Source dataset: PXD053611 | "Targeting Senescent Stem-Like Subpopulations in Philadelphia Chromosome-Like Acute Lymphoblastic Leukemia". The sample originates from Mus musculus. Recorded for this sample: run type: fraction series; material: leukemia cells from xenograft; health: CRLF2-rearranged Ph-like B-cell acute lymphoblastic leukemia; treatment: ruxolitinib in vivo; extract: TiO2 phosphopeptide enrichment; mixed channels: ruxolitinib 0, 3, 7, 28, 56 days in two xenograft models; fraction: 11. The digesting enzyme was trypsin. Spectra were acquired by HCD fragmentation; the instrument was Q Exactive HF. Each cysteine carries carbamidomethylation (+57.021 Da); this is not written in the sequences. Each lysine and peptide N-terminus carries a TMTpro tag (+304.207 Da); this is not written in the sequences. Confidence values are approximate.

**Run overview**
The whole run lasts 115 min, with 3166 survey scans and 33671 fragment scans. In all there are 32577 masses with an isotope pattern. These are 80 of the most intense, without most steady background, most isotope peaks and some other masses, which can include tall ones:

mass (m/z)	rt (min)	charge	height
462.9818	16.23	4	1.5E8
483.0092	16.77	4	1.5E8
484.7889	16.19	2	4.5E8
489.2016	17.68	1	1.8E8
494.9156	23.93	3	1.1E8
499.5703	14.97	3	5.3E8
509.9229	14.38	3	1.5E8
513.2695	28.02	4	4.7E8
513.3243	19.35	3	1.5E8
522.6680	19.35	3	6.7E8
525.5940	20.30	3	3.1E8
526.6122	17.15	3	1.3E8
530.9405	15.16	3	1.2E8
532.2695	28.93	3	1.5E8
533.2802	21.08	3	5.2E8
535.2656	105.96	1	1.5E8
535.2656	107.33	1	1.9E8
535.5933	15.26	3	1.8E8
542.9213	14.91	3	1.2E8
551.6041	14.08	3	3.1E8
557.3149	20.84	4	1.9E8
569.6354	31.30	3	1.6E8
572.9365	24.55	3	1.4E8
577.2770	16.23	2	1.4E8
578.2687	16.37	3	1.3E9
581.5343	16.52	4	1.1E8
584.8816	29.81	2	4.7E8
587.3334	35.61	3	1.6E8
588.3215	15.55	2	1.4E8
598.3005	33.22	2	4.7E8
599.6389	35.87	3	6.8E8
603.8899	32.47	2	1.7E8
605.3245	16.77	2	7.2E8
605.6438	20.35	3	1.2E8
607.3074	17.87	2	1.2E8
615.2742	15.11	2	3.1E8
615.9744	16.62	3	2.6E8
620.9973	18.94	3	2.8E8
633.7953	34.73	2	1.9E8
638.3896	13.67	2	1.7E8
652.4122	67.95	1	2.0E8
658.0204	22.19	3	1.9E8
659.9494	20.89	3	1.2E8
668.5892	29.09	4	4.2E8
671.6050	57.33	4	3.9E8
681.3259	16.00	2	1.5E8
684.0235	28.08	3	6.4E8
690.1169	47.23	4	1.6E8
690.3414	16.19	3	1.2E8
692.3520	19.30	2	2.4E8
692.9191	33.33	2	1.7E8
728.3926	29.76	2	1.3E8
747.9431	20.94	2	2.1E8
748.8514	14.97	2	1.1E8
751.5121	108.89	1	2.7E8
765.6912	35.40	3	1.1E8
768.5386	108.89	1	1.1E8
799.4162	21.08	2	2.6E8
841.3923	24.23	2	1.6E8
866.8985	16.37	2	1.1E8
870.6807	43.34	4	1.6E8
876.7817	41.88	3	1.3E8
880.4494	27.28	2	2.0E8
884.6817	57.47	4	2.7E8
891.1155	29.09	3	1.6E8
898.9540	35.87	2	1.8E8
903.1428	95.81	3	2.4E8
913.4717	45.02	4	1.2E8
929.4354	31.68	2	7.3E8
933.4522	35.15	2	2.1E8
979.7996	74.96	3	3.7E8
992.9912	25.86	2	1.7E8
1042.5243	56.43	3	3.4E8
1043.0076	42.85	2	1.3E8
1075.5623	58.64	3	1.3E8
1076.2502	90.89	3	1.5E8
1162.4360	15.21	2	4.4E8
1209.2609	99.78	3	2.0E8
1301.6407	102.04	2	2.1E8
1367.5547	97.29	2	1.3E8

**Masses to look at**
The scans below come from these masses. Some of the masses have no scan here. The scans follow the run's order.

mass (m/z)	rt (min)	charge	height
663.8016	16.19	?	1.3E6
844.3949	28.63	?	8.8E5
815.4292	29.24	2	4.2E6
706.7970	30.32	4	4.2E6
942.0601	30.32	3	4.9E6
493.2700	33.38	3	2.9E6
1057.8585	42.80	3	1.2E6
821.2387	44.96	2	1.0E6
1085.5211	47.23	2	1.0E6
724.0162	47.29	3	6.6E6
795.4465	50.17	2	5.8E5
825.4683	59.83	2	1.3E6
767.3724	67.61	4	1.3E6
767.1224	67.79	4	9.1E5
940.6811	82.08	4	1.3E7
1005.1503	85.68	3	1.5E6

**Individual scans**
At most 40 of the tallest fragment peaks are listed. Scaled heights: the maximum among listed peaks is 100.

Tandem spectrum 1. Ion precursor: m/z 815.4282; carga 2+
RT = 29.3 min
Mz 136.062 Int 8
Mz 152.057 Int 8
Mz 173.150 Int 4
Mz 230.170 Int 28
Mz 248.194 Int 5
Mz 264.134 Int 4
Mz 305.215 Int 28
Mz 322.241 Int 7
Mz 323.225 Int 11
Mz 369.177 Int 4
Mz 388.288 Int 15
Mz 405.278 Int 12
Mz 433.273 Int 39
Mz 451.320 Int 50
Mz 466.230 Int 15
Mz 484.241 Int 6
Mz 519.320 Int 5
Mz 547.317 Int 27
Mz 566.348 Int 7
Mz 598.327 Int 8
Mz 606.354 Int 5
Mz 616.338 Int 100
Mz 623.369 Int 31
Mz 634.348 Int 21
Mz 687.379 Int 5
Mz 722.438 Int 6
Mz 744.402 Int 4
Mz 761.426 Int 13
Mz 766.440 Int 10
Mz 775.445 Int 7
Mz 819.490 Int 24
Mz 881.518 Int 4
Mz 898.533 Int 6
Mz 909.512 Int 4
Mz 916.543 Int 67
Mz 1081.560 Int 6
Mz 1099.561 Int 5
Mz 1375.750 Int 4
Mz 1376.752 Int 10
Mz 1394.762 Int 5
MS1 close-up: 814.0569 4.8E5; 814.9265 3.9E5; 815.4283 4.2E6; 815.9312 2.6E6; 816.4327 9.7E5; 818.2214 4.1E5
Peak labels: 451.320 y1 +K; 566.348 y2 +D; 623.369 y3 +G; 722.438 y4 +V; 819.490 y5 +P; 916.543 y6 +P; 433.273 b1 +Q; 547.317 b2 +N; 898.533 y6-H2O; 616.338 b3-H3PO4; 909.512 b6-H3PO4; 1081.560 b8-H3PO4; 405.278 a1; 519.320 a2; 766.440 precursor-H3PO4++; 369.177 internal PVGD; 466.230 internal PPVGD; 305.215 intact tag
Peptide candidates:
#1 QNS[Phospho]PPVGDK (firm)

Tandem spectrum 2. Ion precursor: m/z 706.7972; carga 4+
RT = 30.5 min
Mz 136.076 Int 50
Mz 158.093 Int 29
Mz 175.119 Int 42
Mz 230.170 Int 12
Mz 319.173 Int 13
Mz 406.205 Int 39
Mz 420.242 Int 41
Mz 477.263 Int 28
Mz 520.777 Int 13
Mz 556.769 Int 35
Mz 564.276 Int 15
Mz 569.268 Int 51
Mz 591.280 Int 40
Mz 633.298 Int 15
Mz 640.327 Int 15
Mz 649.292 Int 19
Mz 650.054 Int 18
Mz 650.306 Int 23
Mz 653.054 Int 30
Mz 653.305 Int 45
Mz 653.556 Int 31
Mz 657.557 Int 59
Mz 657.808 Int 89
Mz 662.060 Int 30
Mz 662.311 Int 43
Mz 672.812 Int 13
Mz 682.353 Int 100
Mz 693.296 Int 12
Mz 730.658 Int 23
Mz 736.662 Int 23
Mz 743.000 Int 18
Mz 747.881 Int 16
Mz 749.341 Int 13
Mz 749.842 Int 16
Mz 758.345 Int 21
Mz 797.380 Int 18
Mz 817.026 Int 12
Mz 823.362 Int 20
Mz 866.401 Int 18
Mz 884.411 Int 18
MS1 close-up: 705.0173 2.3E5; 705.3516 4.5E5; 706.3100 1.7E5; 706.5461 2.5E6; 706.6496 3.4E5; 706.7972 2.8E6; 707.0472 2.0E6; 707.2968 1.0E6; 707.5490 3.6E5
Peak labels: 175.119 y1 +R; 319.173 y3 +SG; 406.205 y4 +S; 569.268 y5 +Y; 682.353 y6 +L; 797.380 y7 +D; 884.411 y8 +S; 564.276 y10++ +SR; 420.242 b1 +D; 477.263 b2 +G; 640.327 b3 +Y; 556.769 b8++; 158.093 y1-NH3; 866.401 y8-H2O; 591.280 b9-H3PO4++; 672.812 b10-H3PO4++; 136.076 imm(Y)
Peptide candidates:
#1 DGYGGSRDS[Phospho]YSS[Phospho]SRSDLYSSGR at M+1 (tentative)
#2 DGYGGSRDS[Phospho]YS[Phospho]SSRSDLYSSGR at M+1 (speculative)
#3 DGYGGSRDS[Phospho]YSSS[Phospho]RSDLYSSGR at M+1 (speculative)
Localization is not certain.

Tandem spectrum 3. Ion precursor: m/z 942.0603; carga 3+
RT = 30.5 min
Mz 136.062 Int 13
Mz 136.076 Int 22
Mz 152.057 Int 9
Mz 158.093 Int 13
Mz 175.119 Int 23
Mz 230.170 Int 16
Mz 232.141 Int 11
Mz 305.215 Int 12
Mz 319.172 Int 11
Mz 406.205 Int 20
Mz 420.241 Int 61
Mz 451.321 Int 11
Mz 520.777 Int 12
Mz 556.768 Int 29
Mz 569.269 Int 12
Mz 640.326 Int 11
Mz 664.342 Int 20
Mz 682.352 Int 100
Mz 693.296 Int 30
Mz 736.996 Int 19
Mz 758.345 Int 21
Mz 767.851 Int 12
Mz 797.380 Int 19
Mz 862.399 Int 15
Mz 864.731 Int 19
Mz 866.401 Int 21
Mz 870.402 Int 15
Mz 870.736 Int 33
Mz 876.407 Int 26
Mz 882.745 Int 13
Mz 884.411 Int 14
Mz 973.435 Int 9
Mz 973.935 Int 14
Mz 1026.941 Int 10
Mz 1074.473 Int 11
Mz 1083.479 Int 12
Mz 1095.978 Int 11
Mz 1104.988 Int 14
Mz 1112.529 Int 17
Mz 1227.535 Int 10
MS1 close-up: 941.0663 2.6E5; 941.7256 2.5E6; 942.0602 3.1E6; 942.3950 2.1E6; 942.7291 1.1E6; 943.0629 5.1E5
Peak labels: 175.119 y1 +R; 232.141 y2 +G; 319.172 y3 +S; 406.205 y4 +S; 569.269 y5 +Y; 682.352 y6 +L; 797.380 y7 +D; 884.411 y8 +S; 420.241 b1 +D; 640.326 b3 +GY; 1112.529 b8; 556.768 b8++; 158.093 y1-NH3; 664.342 y6-H2O; 866.401 y8-H2O; 136.076 imm(Y); 305.215 intact tag
Peptide candidates:
#1 DGYGGSRDS[Phospho]YSSS[Phospho]RSDLYSSGR at M+1 (speculative)
#2 DGYGGSRDS[Phospho]YSS[Phospho]SRSDLYSSGR at M+1 (speculative)
#3 DGYGGSRDSYS[Phospho]SS[Phospho]RSDLYSSGR at M+1 (speculative)
#4 DGYGGSRDS[Phospho]YS[Phospho]SSRSDLYSSGR at M+1 (speculative)
Localization is not certain.

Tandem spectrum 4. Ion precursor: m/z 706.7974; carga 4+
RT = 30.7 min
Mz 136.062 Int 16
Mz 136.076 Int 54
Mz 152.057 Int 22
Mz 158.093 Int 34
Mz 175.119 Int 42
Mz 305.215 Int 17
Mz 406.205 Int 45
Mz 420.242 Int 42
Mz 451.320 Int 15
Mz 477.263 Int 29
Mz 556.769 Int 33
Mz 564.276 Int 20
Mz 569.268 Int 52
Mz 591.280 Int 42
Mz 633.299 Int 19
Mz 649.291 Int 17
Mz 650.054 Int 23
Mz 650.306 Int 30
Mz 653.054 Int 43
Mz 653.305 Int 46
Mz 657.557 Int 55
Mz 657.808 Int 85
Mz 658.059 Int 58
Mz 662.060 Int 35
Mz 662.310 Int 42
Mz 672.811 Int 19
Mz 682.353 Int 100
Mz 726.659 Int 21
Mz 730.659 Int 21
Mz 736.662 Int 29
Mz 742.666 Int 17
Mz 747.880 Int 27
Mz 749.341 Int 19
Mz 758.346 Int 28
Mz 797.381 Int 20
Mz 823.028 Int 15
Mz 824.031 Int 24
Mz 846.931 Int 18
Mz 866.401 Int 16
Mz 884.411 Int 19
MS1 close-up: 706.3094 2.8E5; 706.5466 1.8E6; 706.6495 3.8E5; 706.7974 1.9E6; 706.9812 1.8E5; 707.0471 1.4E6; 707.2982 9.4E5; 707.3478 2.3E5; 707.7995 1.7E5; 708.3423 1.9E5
Peak labels: 175.119 y1 +R; 406.205 y4 +SSG; 569.268 y5 +Y; 682.353 y6 +L; 797.381 y7 +D; 884.411 y8 +S; 564.276 y10++ +SR; 420.242 b1 +D; 477.263 b2 +G; 556.769 b8++; 158.093 y1-NH3; 866.401 y8-H2O; 591.280 b9-H3PO4++; 672.811 b10-H3PO4++; 136.076 imm(Y); 305.215 intact tag
Peptide candidates:
#1 DGYGGSRDS[Phospho]YSS[Phospho]SRSDLYSSGR at M+1 (tentative)
#2 DGYGGSRDS[Phospho]YS[Phospho]SSRSDLYSSGR at M+1 (speculative)
#3 DGYGGSRDS[Phospho]YSSS[Phospho]RSDLYSSGR at M+1 (speculative)
Localization is not certain.

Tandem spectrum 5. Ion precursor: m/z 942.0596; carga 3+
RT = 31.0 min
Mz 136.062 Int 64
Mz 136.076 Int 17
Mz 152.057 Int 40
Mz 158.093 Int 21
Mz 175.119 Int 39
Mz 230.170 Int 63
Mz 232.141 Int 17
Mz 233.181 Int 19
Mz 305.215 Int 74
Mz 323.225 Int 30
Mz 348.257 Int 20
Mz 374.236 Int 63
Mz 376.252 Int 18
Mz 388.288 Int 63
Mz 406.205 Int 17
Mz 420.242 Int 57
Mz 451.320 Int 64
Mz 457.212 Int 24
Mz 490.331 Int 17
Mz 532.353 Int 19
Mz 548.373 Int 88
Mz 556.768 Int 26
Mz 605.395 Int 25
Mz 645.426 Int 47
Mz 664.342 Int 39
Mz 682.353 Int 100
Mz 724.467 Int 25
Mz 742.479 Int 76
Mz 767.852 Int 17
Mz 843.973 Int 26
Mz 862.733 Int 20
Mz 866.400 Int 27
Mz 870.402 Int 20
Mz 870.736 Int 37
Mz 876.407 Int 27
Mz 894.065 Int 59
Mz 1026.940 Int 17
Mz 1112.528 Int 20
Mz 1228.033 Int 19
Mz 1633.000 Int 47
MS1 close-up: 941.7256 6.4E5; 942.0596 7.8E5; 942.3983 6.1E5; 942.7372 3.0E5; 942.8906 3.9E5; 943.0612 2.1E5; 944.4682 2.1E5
Peak labels: 175.119 y1 +R; 232.141 y2 +G; 406.205 y4 +SS; 682.353 y6 +LY; 420.242 b1 +D; 1112.528 b8; 556.768 b8++; 158.093 y1-NH3; 664.342 y6-H2O; 866.400 y8-H3PO4; 136.076 imm(Y); 305.215 intact tag
Peptide candidates:
#1 DGYGGSRDS[Phospho]YSSSRS[Phospho]DLYSSGR at M+1 (speculative)
#2 DGYGGSRDSYSSS[Phospho]RS[Phospho]DLYSSGR at M+1 (speculative)
#3 DGYGGSRDSYSS[Phospho]SRS[Phospho]DLYSSGR at M+1 (speculative)
#4 DGYGGSRDSYS[Phospho]SSRS[Phospho]DLYSSGR at M+1 (speculative)
Localization is not certain.

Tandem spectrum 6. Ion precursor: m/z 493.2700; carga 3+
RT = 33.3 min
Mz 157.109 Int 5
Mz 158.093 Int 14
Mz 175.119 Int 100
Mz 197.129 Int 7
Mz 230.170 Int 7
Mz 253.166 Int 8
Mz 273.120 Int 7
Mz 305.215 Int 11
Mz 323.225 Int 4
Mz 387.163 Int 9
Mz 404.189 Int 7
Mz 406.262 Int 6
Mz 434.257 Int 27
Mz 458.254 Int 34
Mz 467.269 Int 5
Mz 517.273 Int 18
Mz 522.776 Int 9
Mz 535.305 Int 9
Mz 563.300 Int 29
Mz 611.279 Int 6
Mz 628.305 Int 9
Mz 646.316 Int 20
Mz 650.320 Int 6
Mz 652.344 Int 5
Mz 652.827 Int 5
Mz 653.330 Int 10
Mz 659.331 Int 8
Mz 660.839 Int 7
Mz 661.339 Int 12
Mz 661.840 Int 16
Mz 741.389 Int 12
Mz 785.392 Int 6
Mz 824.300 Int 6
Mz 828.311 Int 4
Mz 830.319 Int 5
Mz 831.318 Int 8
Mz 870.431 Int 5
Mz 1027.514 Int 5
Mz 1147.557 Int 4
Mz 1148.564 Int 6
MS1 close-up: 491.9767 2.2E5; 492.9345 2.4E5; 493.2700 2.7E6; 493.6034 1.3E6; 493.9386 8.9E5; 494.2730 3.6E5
Peak labels: 175.119 y1 +R; 404.189 y3 +ND; 517.273 y4 +L; 646.316 y5 +E; 458.254 y7++ +LR; 522.776 y8++ +E; 434.257 b1 +E; 563.300 b2 +E; 652.344 b8++; 157.109 y1-H2O; 158.093 y1-NH3; 273.120 y2-NH3; 387.163 y3-NH3; 628.305 y5-H2O; 785.392 y6-NH3; 1027.514 y8-NH3; 406.262 a1; 535.305 a2; 305.215 intact tag
Peptide candidates:
#1 EELRELNDR (firm)

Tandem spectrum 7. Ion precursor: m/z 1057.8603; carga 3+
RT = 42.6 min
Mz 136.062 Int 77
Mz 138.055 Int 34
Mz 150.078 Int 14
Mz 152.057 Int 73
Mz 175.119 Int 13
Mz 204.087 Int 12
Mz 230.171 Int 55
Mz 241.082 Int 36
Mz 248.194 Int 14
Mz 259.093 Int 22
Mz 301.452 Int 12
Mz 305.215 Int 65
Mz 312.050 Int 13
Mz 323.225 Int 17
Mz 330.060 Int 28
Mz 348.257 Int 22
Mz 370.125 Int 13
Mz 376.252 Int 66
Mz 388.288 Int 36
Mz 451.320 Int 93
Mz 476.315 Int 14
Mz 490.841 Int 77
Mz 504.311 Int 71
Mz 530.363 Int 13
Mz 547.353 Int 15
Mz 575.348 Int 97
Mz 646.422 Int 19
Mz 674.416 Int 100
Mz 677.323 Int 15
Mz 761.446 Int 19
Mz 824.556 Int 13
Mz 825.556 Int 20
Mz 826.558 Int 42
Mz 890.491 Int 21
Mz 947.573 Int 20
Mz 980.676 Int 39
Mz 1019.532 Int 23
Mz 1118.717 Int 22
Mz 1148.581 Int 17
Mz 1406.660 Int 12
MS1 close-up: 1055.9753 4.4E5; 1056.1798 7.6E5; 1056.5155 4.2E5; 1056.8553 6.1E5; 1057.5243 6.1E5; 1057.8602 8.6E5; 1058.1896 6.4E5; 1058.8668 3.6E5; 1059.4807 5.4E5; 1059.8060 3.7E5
Peak labels: 451.320 y1 +K; 980.676 y3 +PK; 490.841 y3++; 376.252 b1 +A; 504.311 b2 +Q; 575.348 b3 +A; 674.416 b4 +V; 761.446 b5 +S; 890.491 b6 +E; 1019.532 b7 +E; 1148.581 b8 +E; 1406.660 b10 +EE; 348.257 a1; 476.315 a2; 547.353 a3; 646.422 a4; 241.082 internal EE-H2O; 259.093 internal EE; 530.363 internal PK; 305.215 intact tag
Peptide candidates:
#1 AQAVSEEEEEEEGQSSS[Phospho]PKK at M+1 (fair)
#2 AQAVSEEEEEEEGQS[Phospho]SSPKK at M+1 (speculative)
#3 AQAVSEEEEEEEGQSS[Phospho]SPKK at M+1 (speculative)
Localization is not certain.

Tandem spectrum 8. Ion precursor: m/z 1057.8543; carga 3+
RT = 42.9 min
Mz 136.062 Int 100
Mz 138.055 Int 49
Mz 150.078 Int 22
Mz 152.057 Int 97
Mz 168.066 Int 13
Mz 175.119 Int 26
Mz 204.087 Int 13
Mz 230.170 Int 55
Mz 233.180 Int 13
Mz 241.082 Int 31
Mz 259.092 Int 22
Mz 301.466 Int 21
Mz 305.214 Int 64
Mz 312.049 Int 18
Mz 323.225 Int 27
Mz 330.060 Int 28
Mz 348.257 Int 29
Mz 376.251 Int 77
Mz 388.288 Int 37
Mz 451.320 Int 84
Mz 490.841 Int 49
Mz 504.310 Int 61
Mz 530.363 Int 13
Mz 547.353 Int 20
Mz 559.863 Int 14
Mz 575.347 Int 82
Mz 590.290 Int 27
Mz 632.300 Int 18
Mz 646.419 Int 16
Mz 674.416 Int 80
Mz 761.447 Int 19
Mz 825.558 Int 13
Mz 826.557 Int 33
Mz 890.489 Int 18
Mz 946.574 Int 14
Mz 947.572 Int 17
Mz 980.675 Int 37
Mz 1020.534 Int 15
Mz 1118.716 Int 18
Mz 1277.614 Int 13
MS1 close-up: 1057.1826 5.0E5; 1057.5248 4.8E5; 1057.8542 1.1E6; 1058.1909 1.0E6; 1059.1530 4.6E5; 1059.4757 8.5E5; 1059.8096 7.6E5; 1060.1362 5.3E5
Peak labels: 451.320 y1 +K; 980.675 y3 +PK; 490.841 y3++; 376.251 b1 +A; 504.310 b2 +Q; 575.347 b3 +A; 674.416 b4 +V; 761.447 b5 +S; 890.489 b6 +E; 1277.614 b9 +EEE; 348.257 a1; 547.353 a3; 646.419 a4; 241.082 internal EE-H2O; 259.092 internal EE; 530.363 internal PK; 305.214 intact tag
Peptide candidates:
#1 AQAVSEEEEEEEGQSSS[Phospho]PKK at M+1 (tentative)
#2 AQAVSEEEEEEEGQ[Deamidated]SSS[Phospho]PKK (speculative)
#3 AQAVSEEEEEEEGQS[Phospho]SSPKK at M+1 (speculative)
#4 AQAVSEEEEEEEGQSS[Phospho]SPKK at M+1 (speculative)

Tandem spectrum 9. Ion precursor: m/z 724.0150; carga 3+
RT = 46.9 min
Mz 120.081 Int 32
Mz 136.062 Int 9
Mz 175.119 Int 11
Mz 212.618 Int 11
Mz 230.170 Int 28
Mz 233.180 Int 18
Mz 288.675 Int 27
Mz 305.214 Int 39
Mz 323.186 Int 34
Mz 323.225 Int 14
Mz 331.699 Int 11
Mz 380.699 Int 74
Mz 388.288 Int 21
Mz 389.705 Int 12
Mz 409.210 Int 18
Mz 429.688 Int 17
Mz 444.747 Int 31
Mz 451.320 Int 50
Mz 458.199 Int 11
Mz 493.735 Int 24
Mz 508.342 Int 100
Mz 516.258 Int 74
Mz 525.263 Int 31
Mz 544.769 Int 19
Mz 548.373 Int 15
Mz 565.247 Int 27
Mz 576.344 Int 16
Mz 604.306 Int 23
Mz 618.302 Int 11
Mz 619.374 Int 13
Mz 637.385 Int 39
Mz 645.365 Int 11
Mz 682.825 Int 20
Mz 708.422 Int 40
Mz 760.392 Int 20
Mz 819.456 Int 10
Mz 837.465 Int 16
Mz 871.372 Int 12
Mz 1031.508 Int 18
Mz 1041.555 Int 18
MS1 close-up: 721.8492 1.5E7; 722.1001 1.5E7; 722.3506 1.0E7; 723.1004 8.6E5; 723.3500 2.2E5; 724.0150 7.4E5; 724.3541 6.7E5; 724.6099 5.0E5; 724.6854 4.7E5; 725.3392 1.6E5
Peak labels: 451.320 y1 +K; 508.342 y2 +G; 637.385 y3 +E; 708.422 y4 +A; 837.465 y5 +E; 1041.555 y7 +GF; 576.344 b2 +RD; 288.675 b2++; 429.688 b4++ +S[Phospho]D; 458.199 b5++ +G; 565.247 b7++ +VD; 619.374 y3-H2O; 819.456 y5-H2O; 645.365 b3-H3PO4; 323.186 b3-H3PO4++; 760.392 b4-H3PO4; 380.699 b4-H3PO4++; 409.210 b5-H3PO4++; 1031.508 b7-H3PO4; 516.258 b7-H3PO4++; 544.769 b8-H3PO4++; 618.302 b9-H3PO4++; 682.825 b10-H3PO4++; 120.081 imm(F); 305.214 intact tag
Peptide candidates:
#1 RDS[Phospho]DGVDGFEAEGK (firm)

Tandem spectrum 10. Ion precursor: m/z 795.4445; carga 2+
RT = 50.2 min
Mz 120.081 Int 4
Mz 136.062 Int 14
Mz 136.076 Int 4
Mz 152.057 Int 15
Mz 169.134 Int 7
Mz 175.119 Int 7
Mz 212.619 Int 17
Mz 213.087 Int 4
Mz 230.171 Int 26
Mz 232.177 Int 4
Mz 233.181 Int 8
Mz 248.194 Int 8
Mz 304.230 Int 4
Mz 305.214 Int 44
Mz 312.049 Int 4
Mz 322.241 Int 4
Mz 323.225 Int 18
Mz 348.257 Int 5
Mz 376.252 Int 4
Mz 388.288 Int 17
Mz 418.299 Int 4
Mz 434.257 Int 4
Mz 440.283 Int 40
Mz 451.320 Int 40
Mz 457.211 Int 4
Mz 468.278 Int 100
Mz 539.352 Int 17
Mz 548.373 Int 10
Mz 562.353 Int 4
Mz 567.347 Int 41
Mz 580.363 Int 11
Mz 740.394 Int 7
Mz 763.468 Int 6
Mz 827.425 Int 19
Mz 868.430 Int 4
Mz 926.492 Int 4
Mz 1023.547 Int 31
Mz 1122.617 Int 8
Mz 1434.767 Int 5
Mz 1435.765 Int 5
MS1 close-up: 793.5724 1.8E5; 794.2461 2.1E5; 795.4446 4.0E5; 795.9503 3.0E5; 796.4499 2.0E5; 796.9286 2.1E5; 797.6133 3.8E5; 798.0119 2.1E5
Peak labels: 451.320 y1 +K; 580.363 y2 +E; 740.394 y3 +C; 827.425 y4 +S; 926.492 y5 +V; 1023.547 y6 +P; 1122.617 y7 +V; 468.278 b1 +Y; 567.347 b2 +V; 763.468 b4 +PV; 562.353 y2-H2O; 440.283 a1; 539.352 a2; 136.076 imm(Y); 305.214 intact tag
Peptide candidates:
#1 YVPVSCEK (firm)

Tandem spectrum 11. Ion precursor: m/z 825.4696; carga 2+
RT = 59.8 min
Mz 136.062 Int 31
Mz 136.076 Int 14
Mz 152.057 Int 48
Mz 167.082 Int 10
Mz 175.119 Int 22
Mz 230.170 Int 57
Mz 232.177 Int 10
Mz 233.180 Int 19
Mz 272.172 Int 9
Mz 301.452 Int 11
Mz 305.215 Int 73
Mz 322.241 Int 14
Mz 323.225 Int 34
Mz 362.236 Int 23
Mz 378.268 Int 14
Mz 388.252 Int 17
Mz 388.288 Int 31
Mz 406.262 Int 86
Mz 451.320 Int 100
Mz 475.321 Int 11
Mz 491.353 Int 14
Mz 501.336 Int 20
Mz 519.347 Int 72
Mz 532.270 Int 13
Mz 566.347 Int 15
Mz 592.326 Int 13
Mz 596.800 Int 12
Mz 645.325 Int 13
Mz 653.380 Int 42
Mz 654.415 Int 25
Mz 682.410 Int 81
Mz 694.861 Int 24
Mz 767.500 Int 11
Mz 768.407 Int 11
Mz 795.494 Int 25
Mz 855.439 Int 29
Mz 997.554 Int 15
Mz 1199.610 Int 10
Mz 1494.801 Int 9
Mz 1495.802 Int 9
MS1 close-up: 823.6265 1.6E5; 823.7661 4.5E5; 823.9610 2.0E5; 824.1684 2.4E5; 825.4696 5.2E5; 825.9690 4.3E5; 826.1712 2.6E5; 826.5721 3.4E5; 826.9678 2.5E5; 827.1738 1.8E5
Peak labels: 451.320 y1 +K; 566.347 y2 +D; 653.380 y3 +S; 768.407 y4 +D; 855.439 y5 +S; 406.262 b1 +T; 519.347 b2 +L; 682.410 b3 +Y; 795.494 b4 +I; 997.554 b6 +SD; 1199.610 b8 +SD; 501.336 b2-H2O; 378.268 a1; 491.353 a2; 654.415 a3; 767.500 a4; 136.076 imm(Y); 305.215 intact tag
Peptide candidates:
#1 TLYISDSDK (firm)

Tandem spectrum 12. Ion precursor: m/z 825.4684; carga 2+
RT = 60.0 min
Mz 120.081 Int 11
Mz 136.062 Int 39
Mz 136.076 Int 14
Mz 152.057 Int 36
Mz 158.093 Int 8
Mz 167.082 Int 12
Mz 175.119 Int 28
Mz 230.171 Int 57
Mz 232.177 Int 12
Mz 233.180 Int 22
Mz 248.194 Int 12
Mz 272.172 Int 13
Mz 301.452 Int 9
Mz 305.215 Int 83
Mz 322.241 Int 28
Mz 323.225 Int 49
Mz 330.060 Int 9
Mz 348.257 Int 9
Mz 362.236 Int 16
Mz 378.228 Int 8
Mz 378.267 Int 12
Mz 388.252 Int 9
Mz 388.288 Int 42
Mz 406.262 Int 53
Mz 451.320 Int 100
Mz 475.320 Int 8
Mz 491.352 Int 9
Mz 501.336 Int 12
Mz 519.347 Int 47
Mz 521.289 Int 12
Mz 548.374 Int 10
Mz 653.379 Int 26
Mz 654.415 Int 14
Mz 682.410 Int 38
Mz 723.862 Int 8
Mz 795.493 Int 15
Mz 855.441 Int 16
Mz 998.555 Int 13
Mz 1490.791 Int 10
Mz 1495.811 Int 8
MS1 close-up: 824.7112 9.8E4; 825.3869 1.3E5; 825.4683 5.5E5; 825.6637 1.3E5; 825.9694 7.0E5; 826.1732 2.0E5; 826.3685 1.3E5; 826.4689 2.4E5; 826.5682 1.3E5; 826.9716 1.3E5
The same precursor as scan 11 and at about the same time. The peaks in common include scan 11's b1, b2, b3, b4, y1, y3 and y5.
Peak labels: 451.320 y1 +K; 653.379 y3 +SD; 855.441 y5 +SD; 406.262 b1 +T; 519.347 b2 +L; 682.410 b3 +Y; 795.493 b4 +I; 501.336 b2-H2O; 378.267 a1; 491.352 a2; 654.415 a3; 136.076 imm(Y); 305.215 intact tag
Peptide candidates:
#1 TLYISDSDK (firm)

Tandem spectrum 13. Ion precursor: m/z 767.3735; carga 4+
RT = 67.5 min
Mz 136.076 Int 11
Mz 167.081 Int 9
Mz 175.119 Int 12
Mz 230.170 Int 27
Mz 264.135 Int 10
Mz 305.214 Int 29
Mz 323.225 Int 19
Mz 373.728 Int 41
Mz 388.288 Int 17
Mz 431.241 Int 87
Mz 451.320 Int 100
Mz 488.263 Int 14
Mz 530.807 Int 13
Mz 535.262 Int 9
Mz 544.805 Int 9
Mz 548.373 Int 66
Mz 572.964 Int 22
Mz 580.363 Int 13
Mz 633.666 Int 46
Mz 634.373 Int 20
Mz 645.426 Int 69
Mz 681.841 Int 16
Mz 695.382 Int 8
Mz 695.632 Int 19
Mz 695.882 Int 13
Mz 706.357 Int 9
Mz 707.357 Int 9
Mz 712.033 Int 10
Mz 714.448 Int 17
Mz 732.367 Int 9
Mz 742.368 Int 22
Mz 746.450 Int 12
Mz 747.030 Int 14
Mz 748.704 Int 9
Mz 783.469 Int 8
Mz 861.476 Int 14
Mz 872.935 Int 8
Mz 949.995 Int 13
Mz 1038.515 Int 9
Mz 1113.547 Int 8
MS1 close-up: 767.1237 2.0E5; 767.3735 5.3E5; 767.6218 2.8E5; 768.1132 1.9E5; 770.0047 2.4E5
Peak labels: 451.320 y1 +K; 548.373 y2 +P; 645.426 y3 +P; 535.262 y6++ +PCS[Phospho]; 746.450 b4; 373.728 b4++; 861.476 b5 +D; 431.241 b5++; 488.263 b6++ +N; 544.805 b7++ +L; 681.841 b9++ +CN; 732.367 b10++ +T; 572.964 b12+++ +PR; 714.448 y4-H3PO4; 949.995 b14-H3PO4++; 1038.515 b15-H2O++; 305.214 intact tag
Peptide candidates:
#1 RLGDDNLCNTPRLS[Phospho]PCS[Phospho]PPK at M+1 (good)

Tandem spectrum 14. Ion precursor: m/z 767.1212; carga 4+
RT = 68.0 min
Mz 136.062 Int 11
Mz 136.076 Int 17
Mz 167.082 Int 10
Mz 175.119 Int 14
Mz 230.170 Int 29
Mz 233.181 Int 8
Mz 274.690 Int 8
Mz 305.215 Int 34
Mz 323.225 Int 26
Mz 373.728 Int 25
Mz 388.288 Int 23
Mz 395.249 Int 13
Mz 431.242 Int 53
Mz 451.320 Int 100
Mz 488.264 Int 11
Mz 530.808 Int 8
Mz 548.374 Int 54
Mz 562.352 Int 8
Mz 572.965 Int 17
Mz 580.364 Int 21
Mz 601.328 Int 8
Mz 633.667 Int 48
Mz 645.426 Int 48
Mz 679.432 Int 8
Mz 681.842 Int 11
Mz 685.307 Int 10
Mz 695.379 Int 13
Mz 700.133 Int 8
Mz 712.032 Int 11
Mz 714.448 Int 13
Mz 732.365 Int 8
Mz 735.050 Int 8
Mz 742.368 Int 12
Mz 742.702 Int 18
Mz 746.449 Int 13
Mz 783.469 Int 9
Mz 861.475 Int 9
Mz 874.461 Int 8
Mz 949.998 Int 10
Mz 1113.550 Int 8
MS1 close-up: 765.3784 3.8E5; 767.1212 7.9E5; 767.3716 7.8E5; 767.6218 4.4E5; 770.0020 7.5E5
Peak labels: 451.320 y1 +K; 548.374 y2 +P; 274.690 y2++; 645.426 y3 +P; 746.449 b4; 373.728 b4++; 861.475 b5 +D; 431.242 b5++; 488.264 b6++ +N; 681.842 b9++ +LCN; 732.365 b10++ +T; 572.965 b12+++ +PR; 714.448 y4-H3PO4; 949.998 b14-H3PO4++; 305.215 intact tag
Peptide candidates:
#1 RLGDDNLCNTPRLS[Phospho]PCS[Phospho]PPK (good)

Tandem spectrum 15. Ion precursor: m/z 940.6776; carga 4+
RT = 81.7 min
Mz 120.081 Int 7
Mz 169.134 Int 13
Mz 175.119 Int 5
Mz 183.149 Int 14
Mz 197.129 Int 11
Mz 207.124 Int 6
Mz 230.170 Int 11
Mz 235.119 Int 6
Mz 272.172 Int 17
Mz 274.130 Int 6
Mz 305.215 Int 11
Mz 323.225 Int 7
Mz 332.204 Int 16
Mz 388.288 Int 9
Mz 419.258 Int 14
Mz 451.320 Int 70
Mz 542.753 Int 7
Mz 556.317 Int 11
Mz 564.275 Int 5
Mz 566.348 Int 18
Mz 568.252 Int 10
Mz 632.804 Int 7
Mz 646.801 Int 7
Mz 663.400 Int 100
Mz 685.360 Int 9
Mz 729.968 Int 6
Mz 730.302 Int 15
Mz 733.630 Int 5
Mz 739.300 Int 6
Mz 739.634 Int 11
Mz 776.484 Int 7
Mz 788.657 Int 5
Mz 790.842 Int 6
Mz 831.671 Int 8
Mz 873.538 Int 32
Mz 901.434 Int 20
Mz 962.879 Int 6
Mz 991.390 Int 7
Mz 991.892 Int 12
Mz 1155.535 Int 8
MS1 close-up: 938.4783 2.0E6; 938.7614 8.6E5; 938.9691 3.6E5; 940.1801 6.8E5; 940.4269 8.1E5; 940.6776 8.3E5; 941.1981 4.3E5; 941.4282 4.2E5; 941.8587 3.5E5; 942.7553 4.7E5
Peak labels: 451.320 y1 +K; 566.348 y2 +D; 663.400 y3 +P; 332.204 y3++; 776.484 y4 +L; 873.538 y5 +P; 991.892 b17-H3PO4++; 169.134 internal PV-CO; 197.129 internal PV; 207.124 internal PH-CO; 235.119 internal PH; 120.081 imm(F); 305.215 intact tag
Peptide candidates:
#1 SHETDGGS[Phospho]AHGDEEDDGPHFEPVVPLPDK at M+1 (speculative)
#2 SHET[Phospho]DGGSAHGDEEDDGPHFEPVVPLPDK at M+1 (speculative)
#3 S[Phospho]HETDGGSAHGDEEDDGPHFEPVVPLPDK at M+1 (speculative)
Localization is not certain.

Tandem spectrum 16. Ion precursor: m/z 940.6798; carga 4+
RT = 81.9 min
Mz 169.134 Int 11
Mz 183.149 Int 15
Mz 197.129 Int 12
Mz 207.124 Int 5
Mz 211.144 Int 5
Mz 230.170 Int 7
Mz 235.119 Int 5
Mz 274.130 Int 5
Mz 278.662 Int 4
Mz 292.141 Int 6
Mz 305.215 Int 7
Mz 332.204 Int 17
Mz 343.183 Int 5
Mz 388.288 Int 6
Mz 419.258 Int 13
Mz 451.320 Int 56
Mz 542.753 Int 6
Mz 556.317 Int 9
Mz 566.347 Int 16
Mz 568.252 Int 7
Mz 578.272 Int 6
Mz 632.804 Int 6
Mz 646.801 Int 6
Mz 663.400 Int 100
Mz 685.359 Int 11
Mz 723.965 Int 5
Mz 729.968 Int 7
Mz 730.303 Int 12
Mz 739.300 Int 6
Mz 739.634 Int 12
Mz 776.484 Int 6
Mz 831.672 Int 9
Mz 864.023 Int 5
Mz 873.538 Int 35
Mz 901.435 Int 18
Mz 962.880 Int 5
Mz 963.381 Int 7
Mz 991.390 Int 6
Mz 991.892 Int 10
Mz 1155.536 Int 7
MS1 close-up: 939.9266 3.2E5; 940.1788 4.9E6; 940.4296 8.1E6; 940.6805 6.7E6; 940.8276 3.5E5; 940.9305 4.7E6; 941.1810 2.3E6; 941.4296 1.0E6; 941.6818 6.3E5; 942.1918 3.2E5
Peak labels: 451.320 y1 +K; 566.347 y2 +D; 663.400 y3 +P; 332.204 y3++; 776.484 y4 +L; 873.538 y5 +P; 963.381 b16-H3PO4++; 991.892 b17-H3PO4++; 169.134 internal PV-CO; 183.149 internal PL-CO; 197.129 internal PV; 207.124 internal PH-CO; 211.144 internal PL; 235.119 internal PH; 292.141 internal GPH; 305.215 intact tag
Peptide candidates:
#1 SHETDGGS[Phospho]AHGDEEDDGPHFEPVVPLPDK at M+1 (tentative)
#2 SHET[Phospho]DGGSAHGDEEDDGPHFEPVVPLPDK at M+1 (speculative)
#3 S[Phospho]HETDGGSAHGDEEDDGPHFEPVVPLPDK at M+1 (speculative)
Localization is not certain.

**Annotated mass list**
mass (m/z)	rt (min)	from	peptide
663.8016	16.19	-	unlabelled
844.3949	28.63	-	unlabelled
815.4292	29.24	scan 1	QNS[Phospho]PPVGDK
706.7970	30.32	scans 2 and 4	DGYGGSRDS[Phospho]YSS[Phospho]SRSDLYSSGR at M+1 (site uncertain)
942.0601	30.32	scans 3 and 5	DGYGGSRDS[Phospho]YSSSRS[Phospho]DLYSSGR at M+1 (only a guess)
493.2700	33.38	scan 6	EELRELNDR
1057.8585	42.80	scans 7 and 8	AQAVSEEEEEEEGQSSS[Phospho]PKK at M+1 (site uncertain)
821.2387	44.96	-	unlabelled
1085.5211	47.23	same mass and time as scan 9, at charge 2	RDS[Phospho]DGVDGFEAEGK
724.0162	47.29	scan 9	RDS[Phospho]DGVDGFEAEGK
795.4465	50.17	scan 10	YVPVSCEK
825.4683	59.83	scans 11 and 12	TLYISDSDK
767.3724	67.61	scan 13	RLGDDNLCNTPRLS[Phospho]PCS[Phospho]PPK at M+1
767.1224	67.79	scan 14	RLGDDNLCNTPRLS[Phospho]PCS[Phospho]PPK
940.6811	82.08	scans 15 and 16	SHETDGGS[Phospho]AHGDEEDDGPHFEPVVPLPDK at M+1 (site uncertain)
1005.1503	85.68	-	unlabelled